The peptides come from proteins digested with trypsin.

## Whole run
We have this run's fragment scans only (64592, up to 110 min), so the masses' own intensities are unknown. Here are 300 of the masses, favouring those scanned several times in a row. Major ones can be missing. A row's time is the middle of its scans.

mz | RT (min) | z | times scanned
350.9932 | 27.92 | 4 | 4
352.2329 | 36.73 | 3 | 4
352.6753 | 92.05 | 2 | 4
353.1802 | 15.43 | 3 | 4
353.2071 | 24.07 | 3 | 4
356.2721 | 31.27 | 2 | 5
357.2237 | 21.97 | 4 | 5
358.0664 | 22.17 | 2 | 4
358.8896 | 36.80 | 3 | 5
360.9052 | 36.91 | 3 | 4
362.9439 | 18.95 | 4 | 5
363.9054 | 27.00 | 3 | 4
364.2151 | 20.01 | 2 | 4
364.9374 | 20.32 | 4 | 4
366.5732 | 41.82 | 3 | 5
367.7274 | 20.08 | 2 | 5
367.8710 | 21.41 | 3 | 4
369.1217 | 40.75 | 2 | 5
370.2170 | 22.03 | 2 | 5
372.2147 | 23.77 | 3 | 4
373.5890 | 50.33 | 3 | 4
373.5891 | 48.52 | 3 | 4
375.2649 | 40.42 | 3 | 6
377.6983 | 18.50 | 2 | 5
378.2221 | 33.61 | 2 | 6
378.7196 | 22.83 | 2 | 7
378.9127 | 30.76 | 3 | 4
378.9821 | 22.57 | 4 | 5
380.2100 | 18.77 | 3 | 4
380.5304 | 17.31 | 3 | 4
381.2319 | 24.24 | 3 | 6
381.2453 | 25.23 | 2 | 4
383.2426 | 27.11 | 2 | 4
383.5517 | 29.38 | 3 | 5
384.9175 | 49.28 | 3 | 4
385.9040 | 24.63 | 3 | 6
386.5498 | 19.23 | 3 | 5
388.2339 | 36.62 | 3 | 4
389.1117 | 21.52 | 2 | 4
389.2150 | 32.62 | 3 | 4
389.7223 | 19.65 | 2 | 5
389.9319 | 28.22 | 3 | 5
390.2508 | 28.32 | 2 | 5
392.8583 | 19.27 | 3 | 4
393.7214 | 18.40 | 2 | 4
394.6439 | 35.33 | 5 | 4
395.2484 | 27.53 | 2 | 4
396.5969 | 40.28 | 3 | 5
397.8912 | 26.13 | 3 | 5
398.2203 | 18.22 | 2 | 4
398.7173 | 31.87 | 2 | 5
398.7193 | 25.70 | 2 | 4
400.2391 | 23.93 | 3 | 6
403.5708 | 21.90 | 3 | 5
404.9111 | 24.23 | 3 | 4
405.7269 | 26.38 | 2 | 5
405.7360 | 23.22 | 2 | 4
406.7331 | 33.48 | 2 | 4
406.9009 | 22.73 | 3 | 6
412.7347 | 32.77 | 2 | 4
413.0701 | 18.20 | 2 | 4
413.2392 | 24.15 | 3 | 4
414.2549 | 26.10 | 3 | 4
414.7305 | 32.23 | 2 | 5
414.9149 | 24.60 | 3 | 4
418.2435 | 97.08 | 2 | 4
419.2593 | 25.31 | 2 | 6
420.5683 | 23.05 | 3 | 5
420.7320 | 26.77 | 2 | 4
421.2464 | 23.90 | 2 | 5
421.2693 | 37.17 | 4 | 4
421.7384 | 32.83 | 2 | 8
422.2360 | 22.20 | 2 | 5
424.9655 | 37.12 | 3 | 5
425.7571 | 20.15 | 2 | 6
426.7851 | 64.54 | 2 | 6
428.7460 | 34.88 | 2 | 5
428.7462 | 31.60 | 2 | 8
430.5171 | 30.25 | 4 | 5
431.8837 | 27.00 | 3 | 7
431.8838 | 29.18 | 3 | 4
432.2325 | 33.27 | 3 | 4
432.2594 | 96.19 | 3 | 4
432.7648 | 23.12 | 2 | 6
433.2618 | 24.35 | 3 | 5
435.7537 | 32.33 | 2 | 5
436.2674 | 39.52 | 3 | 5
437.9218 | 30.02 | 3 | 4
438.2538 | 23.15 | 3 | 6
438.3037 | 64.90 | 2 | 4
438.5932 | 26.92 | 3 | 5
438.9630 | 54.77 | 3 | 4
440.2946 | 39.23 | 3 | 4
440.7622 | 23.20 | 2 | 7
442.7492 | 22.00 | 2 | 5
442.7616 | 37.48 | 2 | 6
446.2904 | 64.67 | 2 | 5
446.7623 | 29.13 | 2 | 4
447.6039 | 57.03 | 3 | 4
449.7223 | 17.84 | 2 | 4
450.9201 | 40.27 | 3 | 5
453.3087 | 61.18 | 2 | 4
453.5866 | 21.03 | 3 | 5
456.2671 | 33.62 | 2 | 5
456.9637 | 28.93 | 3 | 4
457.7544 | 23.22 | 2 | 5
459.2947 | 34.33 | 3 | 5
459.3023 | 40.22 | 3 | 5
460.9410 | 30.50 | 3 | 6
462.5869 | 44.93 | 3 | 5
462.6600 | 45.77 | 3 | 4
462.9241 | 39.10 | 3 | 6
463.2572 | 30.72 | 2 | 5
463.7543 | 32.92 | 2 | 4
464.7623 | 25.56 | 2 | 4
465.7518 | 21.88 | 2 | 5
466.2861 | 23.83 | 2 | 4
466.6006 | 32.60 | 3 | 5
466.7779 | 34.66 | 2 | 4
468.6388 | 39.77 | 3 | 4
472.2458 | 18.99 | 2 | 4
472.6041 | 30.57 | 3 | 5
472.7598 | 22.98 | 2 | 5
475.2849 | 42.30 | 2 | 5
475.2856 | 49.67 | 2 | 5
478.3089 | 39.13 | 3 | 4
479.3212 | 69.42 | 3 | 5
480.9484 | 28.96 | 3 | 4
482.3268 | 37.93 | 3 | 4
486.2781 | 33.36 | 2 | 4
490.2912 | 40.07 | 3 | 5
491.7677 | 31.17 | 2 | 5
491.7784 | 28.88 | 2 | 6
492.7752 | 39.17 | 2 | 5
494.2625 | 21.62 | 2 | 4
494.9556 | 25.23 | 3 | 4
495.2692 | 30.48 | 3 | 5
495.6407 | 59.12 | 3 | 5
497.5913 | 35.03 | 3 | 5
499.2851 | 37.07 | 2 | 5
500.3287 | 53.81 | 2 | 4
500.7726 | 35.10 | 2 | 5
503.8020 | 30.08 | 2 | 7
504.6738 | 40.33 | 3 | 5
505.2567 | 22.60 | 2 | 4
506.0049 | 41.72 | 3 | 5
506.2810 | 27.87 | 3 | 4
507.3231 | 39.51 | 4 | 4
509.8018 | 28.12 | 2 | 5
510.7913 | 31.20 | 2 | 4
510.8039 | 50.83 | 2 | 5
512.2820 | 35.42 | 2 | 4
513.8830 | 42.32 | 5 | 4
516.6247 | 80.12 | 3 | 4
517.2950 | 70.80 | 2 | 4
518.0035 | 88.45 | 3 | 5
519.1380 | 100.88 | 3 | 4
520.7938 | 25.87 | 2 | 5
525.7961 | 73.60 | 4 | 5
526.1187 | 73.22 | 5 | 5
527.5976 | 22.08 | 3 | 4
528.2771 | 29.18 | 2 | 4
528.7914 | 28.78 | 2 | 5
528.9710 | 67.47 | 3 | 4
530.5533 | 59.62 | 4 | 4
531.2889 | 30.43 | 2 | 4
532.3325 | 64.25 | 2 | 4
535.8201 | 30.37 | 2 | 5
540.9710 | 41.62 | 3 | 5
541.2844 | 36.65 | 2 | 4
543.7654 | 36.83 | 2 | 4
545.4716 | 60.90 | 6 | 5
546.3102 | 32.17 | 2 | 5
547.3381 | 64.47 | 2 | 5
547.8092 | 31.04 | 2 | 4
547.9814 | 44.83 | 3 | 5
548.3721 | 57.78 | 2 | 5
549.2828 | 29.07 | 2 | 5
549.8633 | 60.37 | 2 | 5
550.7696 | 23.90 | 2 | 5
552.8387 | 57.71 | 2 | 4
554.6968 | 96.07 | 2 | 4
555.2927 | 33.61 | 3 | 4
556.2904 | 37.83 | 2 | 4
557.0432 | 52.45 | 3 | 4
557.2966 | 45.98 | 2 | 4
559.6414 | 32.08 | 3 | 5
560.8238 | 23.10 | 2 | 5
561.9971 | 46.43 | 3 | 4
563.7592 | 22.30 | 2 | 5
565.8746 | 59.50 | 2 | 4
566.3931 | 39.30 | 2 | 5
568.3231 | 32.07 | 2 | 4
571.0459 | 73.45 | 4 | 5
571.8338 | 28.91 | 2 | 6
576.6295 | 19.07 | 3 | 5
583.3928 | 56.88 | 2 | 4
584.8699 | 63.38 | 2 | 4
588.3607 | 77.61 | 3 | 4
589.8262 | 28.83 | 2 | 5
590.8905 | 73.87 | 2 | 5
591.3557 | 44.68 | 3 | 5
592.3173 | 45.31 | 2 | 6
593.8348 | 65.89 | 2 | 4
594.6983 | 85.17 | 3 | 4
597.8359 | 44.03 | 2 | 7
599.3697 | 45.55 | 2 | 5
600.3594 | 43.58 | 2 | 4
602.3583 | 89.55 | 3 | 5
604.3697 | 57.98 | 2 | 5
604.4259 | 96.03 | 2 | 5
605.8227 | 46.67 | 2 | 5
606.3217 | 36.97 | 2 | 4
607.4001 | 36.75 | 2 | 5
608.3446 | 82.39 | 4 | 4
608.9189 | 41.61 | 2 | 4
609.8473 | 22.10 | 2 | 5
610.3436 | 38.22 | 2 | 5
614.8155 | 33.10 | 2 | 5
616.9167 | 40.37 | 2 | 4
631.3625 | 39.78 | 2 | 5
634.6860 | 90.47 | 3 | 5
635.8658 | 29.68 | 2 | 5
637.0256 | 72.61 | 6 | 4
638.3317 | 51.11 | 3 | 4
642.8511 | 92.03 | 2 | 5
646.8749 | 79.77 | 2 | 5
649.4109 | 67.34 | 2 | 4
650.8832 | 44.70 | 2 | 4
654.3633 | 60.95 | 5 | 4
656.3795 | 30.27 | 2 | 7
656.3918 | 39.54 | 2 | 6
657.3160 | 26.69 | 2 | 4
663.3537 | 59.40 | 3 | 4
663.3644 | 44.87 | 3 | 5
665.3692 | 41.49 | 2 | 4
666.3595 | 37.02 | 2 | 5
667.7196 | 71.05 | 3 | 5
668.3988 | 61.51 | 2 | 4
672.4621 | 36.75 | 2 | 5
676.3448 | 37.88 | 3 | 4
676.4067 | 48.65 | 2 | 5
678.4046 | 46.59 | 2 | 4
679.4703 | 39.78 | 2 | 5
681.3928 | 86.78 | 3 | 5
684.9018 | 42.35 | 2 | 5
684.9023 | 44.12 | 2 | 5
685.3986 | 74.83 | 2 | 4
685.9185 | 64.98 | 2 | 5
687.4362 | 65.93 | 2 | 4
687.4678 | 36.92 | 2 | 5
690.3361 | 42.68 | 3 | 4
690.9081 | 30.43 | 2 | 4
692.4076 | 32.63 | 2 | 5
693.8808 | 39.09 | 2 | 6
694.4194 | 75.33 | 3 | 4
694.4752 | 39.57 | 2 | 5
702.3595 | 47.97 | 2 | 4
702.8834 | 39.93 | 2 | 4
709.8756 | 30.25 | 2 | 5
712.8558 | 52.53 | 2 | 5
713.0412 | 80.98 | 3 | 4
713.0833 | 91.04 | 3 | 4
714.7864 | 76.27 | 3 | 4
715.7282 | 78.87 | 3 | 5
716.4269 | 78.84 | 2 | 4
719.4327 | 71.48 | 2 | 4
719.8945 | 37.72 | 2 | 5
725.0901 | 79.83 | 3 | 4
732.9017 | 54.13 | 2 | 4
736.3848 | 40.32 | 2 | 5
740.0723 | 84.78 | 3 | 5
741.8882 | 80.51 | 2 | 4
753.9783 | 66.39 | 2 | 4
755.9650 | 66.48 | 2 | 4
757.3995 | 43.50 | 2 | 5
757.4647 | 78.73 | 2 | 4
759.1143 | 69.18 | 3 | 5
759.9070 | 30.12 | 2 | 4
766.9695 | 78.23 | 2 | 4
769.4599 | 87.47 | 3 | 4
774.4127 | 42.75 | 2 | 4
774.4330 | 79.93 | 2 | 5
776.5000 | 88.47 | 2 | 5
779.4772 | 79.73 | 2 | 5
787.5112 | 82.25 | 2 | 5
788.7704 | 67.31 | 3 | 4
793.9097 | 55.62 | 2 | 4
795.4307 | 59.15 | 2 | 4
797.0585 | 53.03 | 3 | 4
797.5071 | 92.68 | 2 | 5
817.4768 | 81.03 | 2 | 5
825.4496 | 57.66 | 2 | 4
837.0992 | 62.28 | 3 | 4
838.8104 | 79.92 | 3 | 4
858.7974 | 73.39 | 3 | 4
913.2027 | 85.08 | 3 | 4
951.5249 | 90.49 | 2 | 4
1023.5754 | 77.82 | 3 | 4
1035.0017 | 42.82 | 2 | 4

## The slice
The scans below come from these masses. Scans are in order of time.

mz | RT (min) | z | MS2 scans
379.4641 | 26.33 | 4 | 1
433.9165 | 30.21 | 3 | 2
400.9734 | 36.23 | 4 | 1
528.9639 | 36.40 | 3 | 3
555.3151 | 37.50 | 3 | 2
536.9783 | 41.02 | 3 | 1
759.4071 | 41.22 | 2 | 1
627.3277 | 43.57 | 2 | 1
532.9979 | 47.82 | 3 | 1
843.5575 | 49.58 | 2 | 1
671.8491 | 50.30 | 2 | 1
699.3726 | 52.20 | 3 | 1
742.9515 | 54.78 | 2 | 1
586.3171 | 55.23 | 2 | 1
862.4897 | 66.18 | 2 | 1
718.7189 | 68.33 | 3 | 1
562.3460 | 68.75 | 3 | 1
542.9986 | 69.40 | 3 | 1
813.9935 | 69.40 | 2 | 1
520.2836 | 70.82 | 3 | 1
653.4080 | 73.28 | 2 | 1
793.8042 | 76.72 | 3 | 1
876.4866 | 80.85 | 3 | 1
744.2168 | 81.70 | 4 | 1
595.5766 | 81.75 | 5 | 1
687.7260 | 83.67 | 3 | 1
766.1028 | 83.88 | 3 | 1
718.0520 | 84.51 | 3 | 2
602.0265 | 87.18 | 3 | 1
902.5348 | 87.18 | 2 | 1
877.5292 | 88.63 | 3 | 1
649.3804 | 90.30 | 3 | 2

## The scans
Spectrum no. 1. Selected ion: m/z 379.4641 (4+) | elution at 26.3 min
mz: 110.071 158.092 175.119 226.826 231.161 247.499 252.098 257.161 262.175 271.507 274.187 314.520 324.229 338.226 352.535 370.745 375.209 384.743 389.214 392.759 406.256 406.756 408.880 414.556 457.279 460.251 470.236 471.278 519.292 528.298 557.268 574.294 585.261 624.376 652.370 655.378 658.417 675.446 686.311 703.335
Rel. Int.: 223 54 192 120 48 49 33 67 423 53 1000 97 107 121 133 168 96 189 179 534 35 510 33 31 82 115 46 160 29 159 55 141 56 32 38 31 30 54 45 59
Putative peptide: (tmtpro)-RLTHENADVR
Confidence: almost certain
Peak identities: 110.071 Imm-H; 158.092 y1-NH3; 175.119 y1; 231.161 b1 2+; 257.161 y2-NH3; 271.507 b4 3+; 274.187 y2; 314.520 b5 3+; 338.226 b3 2+; 352.535 b6 3+; 375.209 p-NH3 4+; 389.214 y3; 406.756 b4 2+; 414.556 b8 3+; 460.251 y4; 471.278 b5 2+; 519.292 b6-H2O 2+; 528.298 b6 2+; 557.268 y5-NH3; 574.294 y5; 658.417 b3-NH3; 675.446 b3; 686.311 y6-NH3; 703.335 y6

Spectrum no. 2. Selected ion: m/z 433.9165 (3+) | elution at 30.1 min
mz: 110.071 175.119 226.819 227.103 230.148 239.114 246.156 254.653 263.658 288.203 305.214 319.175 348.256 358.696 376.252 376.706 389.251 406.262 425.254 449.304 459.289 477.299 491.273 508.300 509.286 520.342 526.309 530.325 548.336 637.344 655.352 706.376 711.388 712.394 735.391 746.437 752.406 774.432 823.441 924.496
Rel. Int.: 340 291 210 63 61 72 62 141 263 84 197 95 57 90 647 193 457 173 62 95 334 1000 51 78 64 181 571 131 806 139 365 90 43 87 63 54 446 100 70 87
Putative peptide: (tmtpro)-ATAPEHTIR
Confidence: almost certain
Peak identities: 110.071 Imm-H; 175.119 y1; 227.103 PE internal; 239.114 HT internal; 254.653 y4-H2O 2+; 263.658 y4 2+; 288.203 y2; 305.214 tag ion; 319.175 y5-H2O 2+; 348.256 a1; 376.252 b1; 376.706 y6 2+; 389.251 y3; 449.304 a2; 459.289 b2-H2O; 477.299 b2; 508.300 y4-H2O; 509.286 y4-NH3; 520.342 a3; 526.309 y4; 530.325 b3-H2O; 548.336 b3; 637.344 y5-H2O; 655.352 y5; 746.437 a5; 752.406 y6; 774.432 b5; 823.441 y7; 924.496 y8

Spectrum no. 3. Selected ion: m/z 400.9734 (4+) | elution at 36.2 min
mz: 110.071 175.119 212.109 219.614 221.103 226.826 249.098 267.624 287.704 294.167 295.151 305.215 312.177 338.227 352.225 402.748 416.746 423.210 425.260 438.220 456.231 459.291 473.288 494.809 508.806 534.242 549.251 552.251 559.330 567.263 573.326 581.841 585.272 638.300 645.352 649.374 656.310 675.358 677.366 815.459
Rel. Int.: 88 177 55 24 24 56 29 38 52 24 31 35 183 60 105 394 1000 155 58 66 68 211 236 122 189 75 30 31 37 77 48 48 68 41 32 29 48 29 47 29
Putative peptide: no confident match

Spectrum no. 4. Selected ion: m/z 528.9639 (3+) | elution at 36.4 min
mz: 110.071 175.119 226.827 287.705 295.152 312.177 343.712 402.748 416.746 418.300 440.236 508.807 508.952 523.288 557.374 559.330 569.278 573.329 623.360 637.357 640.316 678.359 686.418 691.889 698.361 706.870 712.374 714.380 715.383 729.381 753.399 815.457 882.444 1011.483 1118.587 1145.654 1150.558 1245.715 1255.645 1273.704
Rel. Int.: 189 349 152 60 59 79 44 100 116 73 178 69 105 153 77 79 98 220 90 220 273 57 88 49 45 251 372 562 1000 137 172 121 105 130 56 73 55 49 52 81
Putative peptide: (tmtpro)-LREEIAEQHR
Confidence: almost certain
Peak identities: 110.071 Imm-H; 175.119 y1; 287.705 b2 2+; 295.152 y2-NH3; 312.177 y2; 343.712 b3-NH3 2+; 416.746 b4 2+; 418.300 b1; 440.236 y3; 508.807 b6 2+; 523.288 p-NH3 3+; 557.374 b2-NH3; 569.278 y4; 573.329 b7 2+; 637.357 b8 2+; 640.316 y5; 686.418 b3-NH3; 753.399 y6; 815.457 b4-NH3; 882.444 y7; 1011.483 y8; 1145.654 b7; 1150.558 y9-NH3; 1245.715 a8; 1273.704 b8

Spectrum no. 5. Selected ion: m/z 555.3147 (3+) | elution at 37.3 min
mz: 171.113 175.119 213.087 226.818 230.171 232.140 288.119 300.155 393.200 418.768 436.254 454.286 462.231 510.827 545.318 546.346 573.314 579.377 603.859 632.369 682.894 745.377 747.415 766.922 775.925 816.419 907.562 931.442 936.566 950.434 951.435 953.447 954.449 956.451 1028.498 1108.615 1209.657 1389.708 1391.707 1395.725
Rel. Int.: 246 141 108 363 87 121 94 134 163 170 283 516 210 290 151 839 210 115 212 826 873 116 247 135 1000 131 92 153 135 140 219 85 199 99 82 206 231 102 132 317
Putative peptide: LGETGDAIAK(tmtpro)QTR
Confidence: almost certain
Peak identities: 171.113 b2; 175.119 y1; 288.119 GET internal; 300.155 b3; 418.768 y4 2+; 454.286 y5 2+; 510.827 y6 2+; 546.346 y7 2+; 603.859 y8 2+; 632.369 y9 2+; 682.894 y10 2+; 747.415 y11 2+; 766.922 y12-H2O 2+; 775.925 y12 2+; 907.562 y5

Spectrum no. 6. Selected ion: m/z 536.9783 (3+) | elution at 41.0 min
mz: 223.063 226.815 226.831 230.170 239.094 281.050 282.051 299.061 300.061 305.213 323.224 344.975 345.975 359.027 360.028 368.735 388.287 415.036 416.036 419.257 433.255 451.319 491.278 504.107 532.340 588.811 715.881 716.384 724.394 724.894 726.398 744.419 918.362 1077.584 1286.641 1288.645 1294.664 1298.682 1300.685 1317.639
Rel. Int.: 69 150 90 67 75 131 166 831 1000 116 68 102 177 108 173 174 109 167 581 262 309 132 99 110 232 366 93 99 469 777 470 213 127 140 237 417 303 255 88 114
Putative peptide: (tmtpro)-NLPDEERK(tmtpro)
Confidence: almost certain
Peak identities: 305.213 tag ion; 368.735 y3 2+; 419.257 b1; 433.255 y4 2+; 451.319 y1; 532.340 b2; 744.419 b4; 1077.584 y6

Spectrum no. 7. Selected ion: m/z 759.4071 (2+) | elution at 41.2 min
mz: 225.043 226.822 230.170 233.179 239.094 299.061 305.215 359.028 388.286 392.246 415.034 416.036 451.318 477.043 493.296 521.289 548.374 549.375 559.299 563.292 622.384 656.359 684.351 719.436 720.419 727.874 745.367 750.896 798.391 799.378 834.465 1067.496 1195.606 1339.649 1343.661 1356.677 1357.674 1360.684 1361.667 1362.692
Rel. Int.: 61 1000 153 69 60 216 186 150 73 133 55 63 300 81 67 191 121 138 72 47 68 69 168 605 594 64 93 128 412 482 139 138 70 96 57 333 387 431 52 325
Putative peptide: (tmtpro)-SEYN(deam)PGNK(tmtpro)
Confidence: highly likely
Peak identities: 305.215 tag ion; 392.246 b1; 451.318 y1; 493.296 a2; 521.289 b2; 622.384 y3; 656.359 a3; 684.351 b3; 719.436 y4; 750.896 p-NH3 2+; 799.378 b4; 834.465 y5; 1067.496 b7

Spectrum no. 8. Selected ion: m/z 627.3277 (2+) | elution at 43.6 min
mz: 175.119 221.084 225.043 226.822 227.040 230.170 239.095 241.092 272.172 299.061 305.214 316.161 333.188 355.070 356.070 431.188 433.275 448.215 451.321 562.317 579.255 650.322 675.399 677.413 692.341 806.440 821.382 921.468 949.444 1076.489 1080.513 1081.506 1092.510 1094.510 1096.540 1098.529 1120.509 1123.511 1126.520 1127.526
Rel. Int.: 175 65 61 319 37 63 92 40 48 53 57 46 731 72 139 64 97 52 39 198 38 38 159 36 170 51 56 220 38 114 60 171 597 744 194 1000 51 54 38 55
Putative peptide: (tmtpro)-QELMDSAR
Confidence: almost certain
Peak identities: 175.119 y1; 305.214 tag ion; 316.161 y3-NH3; 333.188 y3; 431.188 y4-NH3; 433.275 b1; 448.215 y4; 562.317 b2; 579.255 y5; 675.399 b3; 692.341 y6; 806.440 b4; 821.382 y7; 921.468 b5

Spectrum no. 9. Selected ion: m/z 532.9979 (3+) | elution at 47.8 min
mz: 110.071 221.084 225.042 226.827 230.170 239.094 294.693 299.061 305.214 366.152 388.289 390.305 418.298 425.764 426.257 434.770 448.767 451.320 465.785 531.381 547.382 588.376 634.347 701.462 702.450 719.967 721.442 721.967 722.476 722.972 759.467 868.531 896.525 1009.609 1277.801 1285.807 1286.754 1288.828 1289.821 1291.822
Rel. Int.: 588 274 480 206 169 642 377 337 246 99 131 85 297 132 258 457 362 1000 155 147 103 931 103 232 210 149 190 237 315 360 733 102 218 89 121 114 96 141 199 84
Putative peptide: (tmtpro)-IIGNGHLHK(tmtpro)
Confidence: almost certain
Peak identities: 110.071 Imm-H; 294.693 y2 2+; 305.214 tag ion; 366.152 GNGH internal; 390.305 a1; 418.298 b1; 448.767 b6 2+; 451.320 y1; 531.381 b2; 588.376 y2; 701.462 y3; 702.450 b4; 759.467 b5; 868.531 a6; 896.525 b6; 1009.609 b7

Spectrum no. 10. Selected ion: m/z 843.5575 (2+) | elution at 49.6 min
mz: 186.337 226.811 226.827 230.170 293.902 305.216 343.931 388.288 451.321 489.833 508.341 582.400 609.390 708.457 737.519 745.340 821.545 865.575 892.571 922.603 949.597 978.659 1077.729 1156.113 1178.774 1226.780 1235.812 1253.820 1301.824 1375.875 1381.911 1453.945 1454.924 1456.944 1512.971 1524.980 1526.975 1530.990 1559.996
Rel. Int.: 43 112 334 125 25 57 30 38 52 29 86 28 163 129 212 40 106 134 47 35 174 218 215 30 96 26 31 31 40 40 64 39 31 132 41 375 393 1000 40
Putative peptide: (tmtpro)-K(tmtpro)GAIVTGK(tmtpro)
Confidence: almost certain
Peak identities: 305.216 tag ion; 451.321 y1; 489.833 b4 2+; 508.341 y2; 609.390 y3; 708.457 y4; 737.519 b1; 821.545 y5; 865.575 b3; 892.571 y6; 949.597 y7; 978.659 b4; 1077.729 b5; 1178.774 b6

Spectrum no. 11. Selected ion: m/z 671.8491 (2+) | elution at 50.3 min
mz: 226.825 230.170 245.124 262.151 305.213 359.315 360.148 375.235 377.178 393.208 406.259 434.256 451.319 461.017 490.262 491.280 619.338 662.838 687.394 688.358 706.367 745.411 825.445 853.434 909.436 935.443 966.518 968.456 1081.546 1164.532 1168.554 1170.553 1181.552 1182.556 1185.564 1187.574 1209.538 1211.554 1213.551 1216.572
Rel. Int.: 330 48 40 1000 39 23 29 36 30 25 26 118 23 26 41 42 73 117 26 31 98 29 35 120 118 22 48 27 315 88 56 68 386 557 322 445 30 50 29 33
Putative peptide: (tmtpro)-EGQSFLDSR
Confidence: almost certain
Peak identities: 245.124 y2-NH3; 262.151 y2; 305.213 tag ion; 360.148 y3-NH3; 377.178 y3; 406.259 a1; 434.256 b1; 490.262 y4; 491.280 b2; 619.338 b3; 662.838 p-H2O 2+; 688.358 b4-H2O; 706.367 b4; 825.445 a5; 853.434 b5; 909.436 y8; 966.518 b6; 1081.546 b7

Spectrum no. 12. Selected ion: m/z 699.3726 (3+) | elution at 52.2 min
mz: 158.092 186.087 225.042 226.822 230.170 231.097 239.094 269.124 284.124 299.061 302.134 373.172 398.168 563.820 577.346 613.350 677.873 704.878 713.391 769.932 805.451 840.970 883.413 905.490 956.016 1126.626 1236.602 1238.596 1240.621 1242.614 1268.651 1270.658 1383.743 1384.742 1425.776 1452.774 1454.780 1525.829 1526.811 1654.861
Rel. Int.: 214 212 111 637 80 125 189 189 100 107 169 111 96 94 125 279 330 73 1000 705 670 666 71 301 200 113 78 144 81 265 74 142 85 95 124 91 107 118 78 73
Putative peptide: NATEAALAEVNNQYK(tmtpro)R
Confidence: almost certain
Peak identities: 158.092 a2; 186.087 b2; 231.097 TE internal; 269.124 b3-H2O; 284.124 ATE-H2O internal; 302.134 ATE internal; 373.172 ATEA internal; 398.168 b4-H2O; 563.820 y6 2+; 613.350 y7 2+; 677.873 y8 2+; 704.878 y9-NH3 2+; 713.391 y9 2+; 769.932 y10 2+; 805.451 y11 2+; 840.970 y12 2+; 905.490 y13 2+; 956.016 y14 2+; 1126.626 y6; 1425.776 y9

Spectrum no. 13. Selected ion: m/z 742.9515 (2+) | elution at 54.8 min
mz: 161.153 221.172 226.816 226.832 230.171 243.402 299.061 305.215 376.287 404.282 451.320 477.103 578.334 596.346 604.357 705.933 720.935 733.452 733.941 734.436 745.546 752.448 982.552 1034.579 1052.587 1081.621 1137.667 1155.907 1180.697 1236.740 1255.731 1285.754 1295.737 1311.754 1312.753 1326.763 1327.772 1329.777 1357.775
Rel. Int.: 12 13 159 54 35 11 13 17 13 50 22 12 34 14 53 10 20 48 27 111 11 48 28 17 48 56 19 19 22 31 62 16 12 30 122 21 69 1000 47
Putative peptide: not identified

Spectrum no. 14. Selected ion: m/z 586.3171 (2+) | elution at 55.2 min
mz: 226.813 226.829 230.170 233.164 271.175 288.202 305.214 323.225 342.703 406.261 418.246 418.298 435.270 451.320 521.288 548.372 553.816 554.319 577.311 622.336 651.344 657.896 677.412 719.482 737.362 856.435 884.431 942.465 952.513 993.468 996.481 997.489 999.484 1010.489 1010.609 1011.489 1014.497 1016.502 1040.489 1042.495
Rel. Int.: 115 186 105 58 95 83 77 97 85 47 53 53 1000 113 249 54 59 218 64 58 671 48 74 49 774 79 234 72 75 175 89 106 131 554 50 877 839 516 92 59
Putative peptide: (tmtpro)-TDTDFLR
Confidence: almost certain
Peak identities: 271.175 y2-NH3; 288.202 y2; 305.214 tag ion; 406.261 b1; 418.246 y3-NH3; 435.270 y3; 521.288 b2; 577.311 p-H2O 2+; 622.336 b3; 651.344 y5; 737.362 b4; 856.435 a5; 884.431 b5

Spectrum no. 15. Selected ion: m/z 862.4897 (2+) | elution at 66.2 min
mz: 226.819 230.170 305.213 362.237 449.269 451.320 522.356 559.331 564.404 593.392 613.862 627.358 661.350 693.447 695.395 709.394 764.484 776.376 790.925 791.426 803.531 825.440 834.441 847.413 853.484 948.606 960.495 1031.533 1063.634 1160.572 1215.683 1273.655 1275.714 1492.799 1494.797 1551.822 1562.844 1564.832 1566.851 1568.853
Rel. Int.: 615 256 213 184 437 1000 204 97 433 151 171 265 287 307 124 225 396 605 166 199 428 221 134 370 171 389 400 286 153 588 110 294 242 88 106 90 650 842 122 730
Putative peptide: (tmtpro)-GSPDDALAEIK(tmtpro)
Confidence: almost certain
Peak identities: 305.213 tag ion; 362.237 b1; 449.269 b2; 451.320 y1; 564.404 y2; 661.350 b4; 693.447 y3; 764.484 y4; 776.376 b5; 847.413 b6; 853.484 p-H2O 2+; 948.606 y6; 960.495 b7; 1031.533 b8; 1063.634 y7; 1160.572 b9; 1273.655 b10; 1275.714 y9

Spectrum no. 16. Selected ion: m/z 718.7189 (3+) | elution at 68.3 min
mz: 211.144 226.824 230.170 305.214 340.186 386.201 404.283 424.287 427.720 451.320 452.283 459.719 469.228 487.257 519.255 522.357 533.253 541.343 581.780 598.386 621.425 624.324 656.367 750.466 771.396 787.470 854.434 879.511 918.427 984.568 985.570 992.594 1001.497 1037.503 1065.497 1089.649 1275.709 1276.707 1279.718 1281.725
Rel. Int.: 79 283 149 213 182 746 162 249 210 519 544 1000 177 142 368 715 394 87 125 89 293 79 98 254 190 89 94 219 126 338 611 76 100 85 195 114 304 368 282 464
Putative peptide: (tmtpro)-VHDDM(ox)FPLEEVAK(tmtpro)
Confidence: almost certain
Peak identities: 211.144 PL internal; 305.214 tag ion; 340.186 PLE internal; 386.201 b4 2+; 404.283 b1; 451.320 y1; 459.719 b5 2+; 469.228 PLEE internal; 487.257 FPLE internal; 522.357 y2; 533.253 b6 2+; 541.343 b2; 581.780 b7 2+; 621.425 y3; 656.367 b3; 750.466 y4; 771.396 b4; 854.434 b5-CH4SO; 879.511 y5; 918.427 b5; 992.594 y6; 1001.497 b6-CH4SO; 1037.503 a6; 1065.497 b6; 1089.649 y7

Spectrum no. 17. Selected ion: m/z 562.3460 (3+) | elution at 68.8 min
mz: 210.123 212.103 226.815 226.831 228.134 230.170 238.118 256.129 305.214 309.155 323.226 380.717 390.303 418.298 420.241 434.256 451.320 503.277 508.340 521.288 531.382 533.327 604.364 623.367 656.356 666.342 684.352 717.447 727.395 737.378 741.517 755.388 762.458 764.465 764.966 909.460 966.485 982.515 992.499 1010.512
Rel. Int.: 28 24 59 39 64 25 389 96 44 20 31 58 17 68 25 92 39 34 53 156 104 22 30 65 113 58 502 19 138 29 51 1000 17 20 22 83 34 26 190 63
Putative peptide: (tmtpro)-LLPLPSHN(deam)GK(tmtpro)
Confidence: highly likely
Peak identities: 305.214 tag ion; 380.717 y4 2+; 390.303 a1; 418.298 b1; 451.320 y1; 508.340 y2; 531.382 b2; 623.367 y3; 741.517 b4

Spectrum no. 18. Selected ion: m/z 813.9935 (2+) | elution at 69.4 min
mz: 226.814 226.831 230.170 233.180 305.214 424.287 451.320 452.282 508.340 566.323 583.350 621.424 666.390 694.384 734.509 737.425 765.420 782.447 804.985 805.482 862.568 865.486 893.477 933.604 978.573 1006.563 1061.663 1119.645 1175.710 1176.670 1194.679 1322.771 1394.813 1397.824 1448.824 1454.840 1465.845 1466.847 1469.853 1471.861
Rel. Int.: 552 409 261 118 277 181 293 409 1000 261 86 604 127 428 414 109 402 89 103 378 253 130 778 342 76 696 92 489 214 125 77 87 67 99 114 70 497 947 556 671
Putative peptide: (tmtpro)-FNQAQLLGK(tmtpro)
Confidence: almost certain
Peak identities: 305.214 tag ion; 424.287 a1; 451.320 y1; 452.282 b1; 508.340 y2; 566.323 b2; 621.424 y3; 666.390 a3; 694.384 b3; 734.509 y4; 737.425 a4; 765.420 b4; 804.985 p-H2O 2+; 805.482 p-NH3 2+; 862.568 y5; 865.486 a5; 893.477 b5; 933.604 y6; 978.573 a6; 1006.563 b6; 1061.663 y7; 1119.645 b7; 1175.710 y8; 1176.670 b8

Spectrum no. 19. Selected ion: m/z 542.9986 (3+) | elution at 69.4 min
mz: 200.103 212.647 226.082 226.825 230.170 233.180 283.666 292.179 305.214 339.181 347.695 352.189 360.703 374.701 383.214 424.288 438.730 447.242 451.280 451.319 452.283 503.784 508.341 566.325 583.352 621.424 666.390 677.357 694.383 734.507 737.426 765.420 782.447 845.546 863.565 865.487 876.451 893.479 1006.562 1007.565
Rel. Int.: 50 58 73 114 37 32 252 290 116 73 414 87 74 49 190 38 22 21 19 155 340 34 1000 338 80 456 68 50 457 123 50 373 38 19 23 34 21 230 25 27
The same neutral mass as scan 18, at another charge and at about the same time. The peaks in common include that scan's b3, b4, b5, b6, y1, y2, y3 and y4.
Putative peptide: (tmtpro)-FNQAQLLGK(tmtpro)
Confidence: almost certain
Peak identities: 200.103 QA internal; 305.214 tag ion; 424.288 a1; 451.319 y1; 452.283 b1; 508.341 y2; 566.325 b2; 621.424 y3; 666.390 a3; 677.357 b3-NH3; 694.383 b3; 734.507 y4; 737.426 a4; 765.420 b4; 845.546 y5-NH3; 865.487 a5; 876.451 b5-NH3; 893.479 b5; 1006.562 b6; 1007.565 b6 13C

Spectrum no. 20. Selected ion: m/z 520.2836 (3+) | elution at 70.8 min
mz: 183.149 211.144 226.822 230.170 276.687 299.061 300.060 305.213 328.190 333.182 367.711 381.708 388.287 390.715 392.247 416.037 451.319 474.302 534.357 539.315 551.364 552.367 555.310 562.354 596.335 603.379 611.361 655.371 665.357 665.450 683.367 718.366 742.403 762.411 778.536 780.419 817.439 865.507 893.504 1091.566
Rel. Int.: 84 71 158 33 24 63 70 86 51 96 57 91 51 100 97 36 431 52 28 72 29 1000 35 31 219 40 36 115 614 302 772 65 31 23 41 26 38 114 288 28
Putative peptide: (tmtpro)-YSYVMHLVSR
Confidence: highly likely
Peak identities: 305.213 tag ion; 474.302 y4; 555.310 b2; 611.361 y5; 718.366 b3; 742.403 y6; 817.439 b4; 1091.566 y9

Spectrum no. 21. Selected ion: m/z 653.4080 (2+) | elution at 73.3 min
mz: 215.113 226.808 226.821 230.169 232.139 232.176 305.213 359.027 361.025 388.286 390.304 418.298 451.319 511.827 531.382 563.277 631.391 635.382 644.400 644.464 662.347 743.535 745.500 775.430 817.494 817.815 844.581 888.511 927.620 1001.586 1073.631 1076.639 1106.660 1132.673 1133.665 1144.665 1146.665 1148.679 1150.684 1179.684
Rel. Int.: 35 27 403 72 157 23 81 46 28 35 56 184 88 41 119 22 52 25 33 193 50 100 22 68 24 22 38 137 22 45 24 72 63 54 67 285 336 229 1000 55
Putative peptide: (tmtpro)-LLLVTTEGR
Confidence: almost certain
Peak identities: 215.113 y2-NH3; 232.139 y2; 305.213 tag ion; 390.304 a1; 418.298 b1; 531.382 b2; 563.277 y5; 644.400 p-H2O 2+; 644.464 b3; 662.347 y6; 743.535 b4; 775.430 y7; 844.581 b5; 888.511 y8; 927.620 b6-H2O

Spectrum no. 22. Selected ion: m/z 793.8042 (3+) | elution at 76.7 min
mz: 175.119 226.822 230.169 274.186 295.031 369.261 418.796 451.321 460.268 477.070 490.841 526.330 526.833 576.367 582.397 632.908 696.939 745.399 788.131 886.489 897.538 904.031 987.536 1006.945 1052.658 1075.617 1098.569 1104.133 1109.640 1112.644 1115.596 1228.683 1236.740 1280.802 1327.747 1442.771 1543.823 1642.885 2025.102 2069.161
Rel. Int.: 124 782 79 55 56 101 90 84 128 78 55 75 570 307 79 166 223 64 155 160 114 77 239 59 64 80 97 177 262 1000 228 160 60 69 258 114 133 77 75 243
Putative peptide: (tmtpro)-K(tmtpro)VTDVLQTGQQIWVR
Confidence: almost certain
Peak identities: 175.119 y1; 274.186 y2; 369.261 b1 2+; 418.796 b2 2+; 460.268 y3; 526.833 b4 2+; 576.367 b5 2+; 632.908 b6 2+; 696.939 b7 2+; 788.131 p-NH3 3+; 886.489 y7; 904.031 b11 2+; 987.536 y8; 1052.658 b4; 1098.569 y9-NH3; 1115.596 y9; 1228.683 y10; 1327.747 y11; 1442.771 y12; 1543.823 y13; 1642.885 y14

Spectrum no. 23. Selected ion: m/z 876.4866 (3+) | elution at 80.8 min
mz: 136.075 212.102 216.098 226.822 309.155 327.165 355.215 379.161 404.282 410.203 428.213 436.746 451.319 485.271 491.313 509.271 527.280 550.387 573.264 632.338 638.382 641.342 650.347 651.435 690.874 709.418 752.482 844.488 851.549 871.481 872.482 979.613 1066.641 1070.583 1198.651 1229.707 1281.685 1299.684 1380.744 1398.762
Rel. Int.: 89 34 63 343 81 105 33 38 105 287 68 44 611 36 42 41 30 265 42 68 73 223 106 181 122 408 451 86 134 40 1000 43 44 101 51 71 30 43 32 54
Putative peptide: (tmtpro)-VSFAYPTQTVYSQVTTVK(tmtpro)
Confidence: almost certain
Peak identities: 136.075 Imm-Y; 216.098 SQ internal; 309.155 PTQ-H2O internal; 327.165 PTQ internal; 379.161 YSQ internal; 404.282 b1; 428.213 PTQT internal; 451.319 y1; 491.313 b2; 527.280 PTQTV internal; 550.387 y2; 638.382 b3; 651.435 y3; 709.418 b4; 752.482 y4; 844.488 a5; 851.549 y5; 872.482 b5; 979.613 y6; 1066.641 y7; 1070.583 b7; 1198.651 b8; 1229.707 y8; 1281.685 b9-H2O; 1299.684 b9; 1380.744 b10-H2O; 1398.762 b10

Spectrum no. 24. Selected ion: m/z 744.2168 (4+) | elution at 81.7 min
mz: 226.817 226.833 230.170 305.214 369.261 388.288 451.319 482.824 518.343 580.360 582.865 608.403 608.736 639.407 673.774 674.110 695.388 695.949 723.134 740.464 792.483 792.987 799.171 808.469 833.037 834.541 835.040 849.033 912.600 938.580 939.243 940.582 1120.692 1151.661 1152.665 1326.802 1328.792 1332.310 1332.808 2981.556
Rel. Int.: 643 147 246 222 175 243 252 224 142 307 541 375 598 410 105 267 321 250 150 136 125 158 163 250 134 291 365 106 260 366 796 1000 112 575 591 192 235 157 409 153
Putative peptide: (tmtpro)-K(tmtpro)LNAEIIK(tmtpro)PVFLDEK(tmtpro)
Confidence: almost certain
Peak identities: 305.214 tag ion; 369.261 b1 2+; 451.319 y1; 482.824 b3 2+; 518.343 b4 2+; 580.360 y2; 582.865 b5 2+; 608.403 b8 3+; 608.736 b8 3+ 13C; 639.407 b6 2+; 673.774 b10 3+; 695.388 y3; 695.949 b7 2+; 792.483 y8 2+; 792.987 y8 2+ 13C; 808.469 y4; 849.033 y9 2+; 1151.661 y7; 1152.665 y7 13C

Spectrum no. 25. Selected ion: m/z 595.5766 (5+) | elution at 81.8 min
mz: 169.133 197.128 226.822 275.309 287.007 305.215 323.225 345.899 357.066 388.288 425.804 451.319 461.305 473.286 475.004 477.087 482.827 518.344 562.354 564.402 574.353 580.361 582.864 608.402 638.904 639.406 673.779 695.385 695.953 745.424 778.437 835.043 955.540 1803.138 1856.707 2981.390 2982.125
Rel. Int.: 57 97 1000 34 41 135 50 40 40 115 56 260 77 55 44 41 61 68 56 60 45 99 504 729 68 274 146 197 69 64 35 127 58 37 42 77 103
The same neutral mass as scan 24, at another charge and at about the same time. Shared peaks include that scan's b5 2+, b6 2+, b7 2+, b8 3+, b10 3+, y1, y2 and y3.
Putative peptide: (tmtpro)-K(tmtpro)LNAEIIK(tmtpro)PVFLDEK(tmtpro)
Confidence: almost certain
Peak identities: 169.133 PV-CO internal; 197.128 PV internal; 305.215 tag ion; 425.804 b2 2+; 451.319 y1; 482.827 b3 2+; 518.344 b4 2+; 562.354 y2-H2O; 574.353 b5-NH3 2+; 580.361 y2; 582.864 b5 2+; 608.402 b8 3+; 639.406 b6 2+; 673.779 b10 3+; 695.385 y3; 695.953 b7 2+; 955.540 y5

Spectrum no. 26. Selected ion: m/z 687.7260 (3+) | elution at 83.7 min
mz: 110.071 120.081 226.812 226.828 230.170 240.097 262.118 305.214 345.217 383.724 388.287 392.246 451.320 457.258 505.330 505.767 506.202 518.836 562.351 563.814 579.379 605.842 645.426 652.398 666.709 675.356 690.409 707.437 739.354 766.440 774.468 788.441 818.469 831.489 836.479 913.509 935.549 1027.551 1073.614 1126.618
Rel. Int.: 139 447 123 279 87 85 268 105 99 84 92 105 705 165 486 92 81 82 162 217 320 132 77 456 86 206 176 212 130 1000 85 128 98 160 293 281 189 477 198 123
Putative peptide: (tmtpro)-SLFNFNVVEQQK(tmtpro)
Confidence: almost certain
Peak identities: 120.081 Imm-F; 262.118 FN internal; 305.214 tag ion; 392.246 b1; 451.320 y1; 505.330 b2; 562.351 y2-NH3; 579.379 y2; 652.398 b3; 690.409 y3-NH3; 707.437 y3; 766.440 b4; 818.469 y4-H2O; 836.479 y4; 913.509 b5; 935.549 y5; 1027.551 b6; 1126.618 b7

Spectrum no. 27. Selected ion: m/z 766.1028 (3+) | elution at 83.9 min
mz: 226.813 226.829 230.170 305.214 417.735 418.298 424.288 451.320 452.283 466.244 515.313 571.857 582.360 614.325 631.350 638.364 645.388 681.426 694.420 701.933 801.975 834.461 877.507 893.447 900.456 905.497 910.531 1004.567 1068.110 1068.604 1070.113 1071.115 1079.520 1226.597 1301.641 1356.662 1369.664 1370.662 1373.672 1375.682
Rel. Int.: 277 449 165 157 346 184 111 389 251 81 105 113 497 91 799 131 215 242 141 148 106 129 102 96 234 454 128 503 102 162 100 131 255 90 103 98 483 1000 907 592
Putative peptide: (tmtpro)-LTGSNGAVPVWTQVMK(tmtpro)
Confidence: almost certain
Peak identities: 305.214 tag ion; 418.298 b1; 451.320 y1; 582.360 y2; 645.388 b4-H2O; 681.426 y3; 834.461 b6; 877.507 a7; 905.497 b7; 910.531 y5; 1004.567 b8
Probable second peptide in the scan: (tmtpro)-FWFDNATGLR (2+, m/z 765.90): 631.350 y6; 638.364 b2; 893.447 y8; 900.456 b4; 1079.520 y9

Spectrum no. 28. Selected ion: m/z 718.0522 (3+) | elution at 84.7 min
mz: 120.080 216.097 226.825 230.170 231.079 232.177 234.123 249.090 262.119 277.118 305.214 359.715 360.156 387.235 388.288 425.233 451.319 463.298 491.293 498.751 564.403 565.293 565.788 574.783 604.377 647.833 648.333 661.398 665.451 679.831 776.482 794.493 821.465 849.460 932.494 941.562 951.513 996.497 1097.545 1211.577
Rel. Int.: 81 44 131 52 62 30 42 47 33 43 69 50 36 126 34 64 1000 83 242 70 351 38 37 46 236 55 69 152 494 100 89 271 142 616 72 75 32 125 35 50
Putative peptide: (tmtpro)-WLGGMM(ox)TNFETIK(tmtpro)
Confidence: almost certain
Peak identities: 120.080 Imm-F; 216.097 TN internal; 231.079 M(ox)T-H2O internal; 234.123 NF-CO internal; 249.090 M(ox)T internal; 262.119 NF internal; 277.118 FE internal; 305.214 tag ion; 451.319 y1; 463.298 a1; 491.293 b1; 564.403 y2; 604.377 b2; 661.398 b3; 665.451 y3; 776.482 y4-H2O; 794.493 y4; 821.465 a5; 849.460 b5; 932.494 b6-CH4SO; 941.562 y5; 996.497 b6; 1097.545 b7; 1211.577 b8

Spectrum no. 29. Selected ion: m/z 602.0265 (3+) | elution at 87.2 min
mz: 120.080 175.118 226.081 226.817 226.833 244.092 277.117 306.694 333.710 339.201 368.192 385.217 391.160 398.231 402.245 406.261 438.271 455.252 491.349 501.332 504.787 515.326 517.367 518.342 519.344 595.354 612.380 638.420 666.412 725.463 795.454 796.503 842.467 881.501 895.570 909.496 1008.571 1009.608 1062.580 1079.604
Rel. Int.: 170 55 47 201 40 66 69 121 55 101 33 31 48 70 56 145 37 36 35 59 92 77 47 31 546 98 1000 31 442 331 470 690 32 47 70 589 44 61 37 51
Putative peptide: (tmtpro)-TIFENVALPLQVR
Confidence: almost certain
Peak identities: 120.080 Imm-F; 175.118 y1; 226.081 EN-H2O internal; 244.092 EN internal; 277.117 FE internal; 306.694 y5 2+; 339.201 PLQ internal; 385.217 y3-NH3; 391.160 FEN internal; 402.245 y3; 406.261 b1; 438.271 PLQV internal; 491.349 a2; 501.332 b2-H2O; 515.326 y4; 519.344 b2; 595.354 y5-NH3; 612.380 y5; 638.420 a3; 666.412 b3; 725.463 y6; 795.454 b4; 796.503 y7; 881.501 a5; 895.570 y8; 909.496 b5; 1008.571 b6; 1009.608 y9; 1062.580 b7-NH3; 1079.604 b7

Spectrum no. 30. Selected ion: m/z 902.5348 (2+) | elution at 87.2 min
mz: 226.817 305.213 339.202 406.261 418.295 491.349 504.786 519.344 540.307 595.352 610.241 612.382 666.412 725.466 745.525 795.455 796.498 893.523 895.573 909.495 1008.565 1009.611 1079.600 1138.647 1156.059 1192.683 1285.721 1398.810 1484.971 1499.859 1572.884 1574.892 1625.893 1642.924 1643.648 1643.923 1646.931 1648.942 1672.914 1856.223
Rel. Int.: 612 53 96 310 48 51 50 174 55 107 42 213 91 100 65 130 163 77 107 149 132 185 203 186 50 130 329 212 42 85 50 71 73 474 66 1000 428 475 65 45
Same neutral mass as scan 29, at another charge and at about the same time. The peaks in common include scan 29's b5, b6, b7, y5, y6, y7, y8 and y9.
Putative peptide: (tmtpro)-TIFENVALPLQVR
Confidence: almost certain
Peak identities: 305.213 tag ion; 339.202 PLQ internal; 406.261 b1; 491.349 a2; 519.344 b2; 595.352 y5-NH3; 612.382 y5; 666.412 b3; 725.466 y6; 795.455 b4; 796.498 y7; 893.523 p-H2O 2+; 895.573 y8; 909.495 b5; 1008.565 b6; 1009.611 y9; 1079.600 b7; 1138.647 y10; 1192.683 b8; 1285.721 y11; 1398.810 y12

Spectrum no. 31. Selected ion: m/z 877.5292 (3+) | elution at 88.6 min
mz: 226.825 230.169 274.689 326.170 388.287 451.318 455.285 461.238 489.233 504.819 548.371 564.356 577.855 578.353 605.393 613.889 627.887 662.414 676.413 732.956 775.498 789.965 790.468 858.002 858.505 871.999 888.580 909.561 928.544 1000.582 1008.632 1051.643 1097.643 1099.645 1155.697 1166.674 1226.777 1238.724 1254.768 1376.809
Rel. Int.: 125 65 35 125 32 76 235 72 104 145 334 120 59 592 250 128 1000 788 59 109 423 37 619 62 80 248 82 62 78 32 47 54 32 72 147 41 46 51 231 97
Putative peptide: (tmtpro)-GK(tmtpro)DVFVPIDYIIGGPK(tmtpro)
Confidence: almost certain
Peak identities: 274.689 y2 2+; 326.170 PID internal; 451.318 y1; 455.285 b3 2+; 461.238 DVFV internal; 489.233 PIDY internal; 504.819 b4 2+; 548.371 y2; 578.353 b5 2+; 605.393 y3; 627.887 b6 2+; 662.414 y4; 676.413 b7 2+; 732.956 b8 2+; 775.498 y5; 790.468 b9 2+; 871.999 b10 2+; 888.580 y6; 909.561 b3; 928.544 b11 2+; 1008.632 b4; 1051.643 y7; 1155.697 b5; 1166.674 y8; 1226.777 a6; 1254.768 b6; 1376.809 y10

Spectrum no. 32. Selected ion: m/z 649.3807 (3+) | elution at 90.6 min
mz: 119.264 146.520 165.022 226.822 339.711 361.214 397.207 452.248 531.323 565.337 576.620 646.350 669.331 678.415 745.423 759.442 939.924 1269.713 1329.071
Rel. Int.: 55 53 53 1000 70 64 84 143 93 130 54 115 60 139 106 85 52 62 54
Putative peptide: (tmtpro)-M(ox)IIPALDLIDGTVVR
Confidence: highly likely
Peak identities: 397.207 PALD internal; 452.248 b1; 531.323 y5; 565.337 b2; 646.350 y6; 678.415 b3

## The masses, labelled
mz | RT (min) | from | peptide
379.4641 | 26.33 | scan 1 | (tmtpro)-RLTHENADVR
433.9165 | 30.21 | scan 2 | (tmtpro)-ATAPEHTIR
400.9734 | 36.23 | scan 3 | not assigned
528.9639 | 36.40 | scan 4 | (tmtpro)-LREEIAEQHR
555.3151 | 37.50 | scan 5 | LGETGDAIAK(tmtpro)QTR
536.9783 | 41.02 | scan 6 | (tmtpro)-NLPDEERK(tmtpro)
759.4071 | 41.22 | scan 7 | (tmtpro)-SEYN(deam)PGNK(tmtpro)
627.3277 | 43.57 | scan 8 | (tmtpro)-QELMDSAR
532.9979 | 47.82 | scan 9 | (tmtpro)-IIGNGHLHK(tmtpro)
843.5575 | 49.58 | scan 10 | (tmtpro)-K(tmtpro)GAIVTGK(tmtpro)
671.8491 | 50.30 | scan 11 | (tmtpro)-EGQSFLDSR
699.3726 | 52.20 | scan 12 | NATEAALAEVNNQYK(tmtpro)R
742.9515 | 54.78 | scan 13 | not assigned
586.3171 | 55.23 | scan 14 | (tmtpro)-TDTDFLR
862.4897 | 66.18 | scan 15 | (tmtpro)-GSPDDALAEIK(tmtpro)
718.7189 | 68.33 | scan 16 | (tmtpro)-VHDDM(ox)FPLEEVAK(tmtpro)
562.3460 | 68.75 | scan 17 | (tmtpro)-LLPLPSHN(deam)GK(tmtpro)
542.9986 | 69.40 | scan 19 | (tmtpro)-FNQAQLLGK(tmtpro)
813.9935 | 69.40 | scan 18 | (tmtpro)-FNQAQLLGK(tmtpro)
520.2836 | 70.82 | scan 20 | (tmtpro)-YSYVMHLVSR
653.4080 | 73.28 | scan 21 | (tmtpro)-LLLVTTEGR
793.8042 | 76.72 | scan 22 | (tmtpro)-K(tmtpro)VTDVLQTGQQIWVR
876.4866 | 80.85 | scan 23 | (tmtpro)-VSFAYPTQTVYSQVTTVK(tmtpro)
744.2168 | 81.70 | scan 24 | (tmtpro)-K(tmtpro)LNAEIIK(tmtpro)PVFLDEK(tmtpro)
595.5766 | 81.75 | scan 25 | (tmtpro)-K(tmtpro)LNAEIIK(tmtpro)PVFLDEK(tmtpro)
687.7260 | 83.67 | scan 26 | (tmtpro)-SLFNFNVVEQQK(tmtpro)
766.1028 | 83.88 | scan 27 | (tmtpro)-LTGSNGAVPVWTQVMK(tmtpro)
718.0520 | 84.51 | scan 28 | (tmtpro)-WLGGMM(ox)TNFETIK(tmtpro)
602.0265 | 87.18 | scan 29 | (tmtpro)-TIFENVALPLQVR
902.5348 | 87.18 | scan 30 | (tmtpro)-TIFENVALPLQVR
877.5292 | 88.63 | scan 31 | (tmtpro)-GK(tmtpro)DVFVPIDYIIGGPK(tmtpro)
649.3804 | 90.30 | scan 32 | (tmtpro)-M(ox)IIPALDLIDGTVVR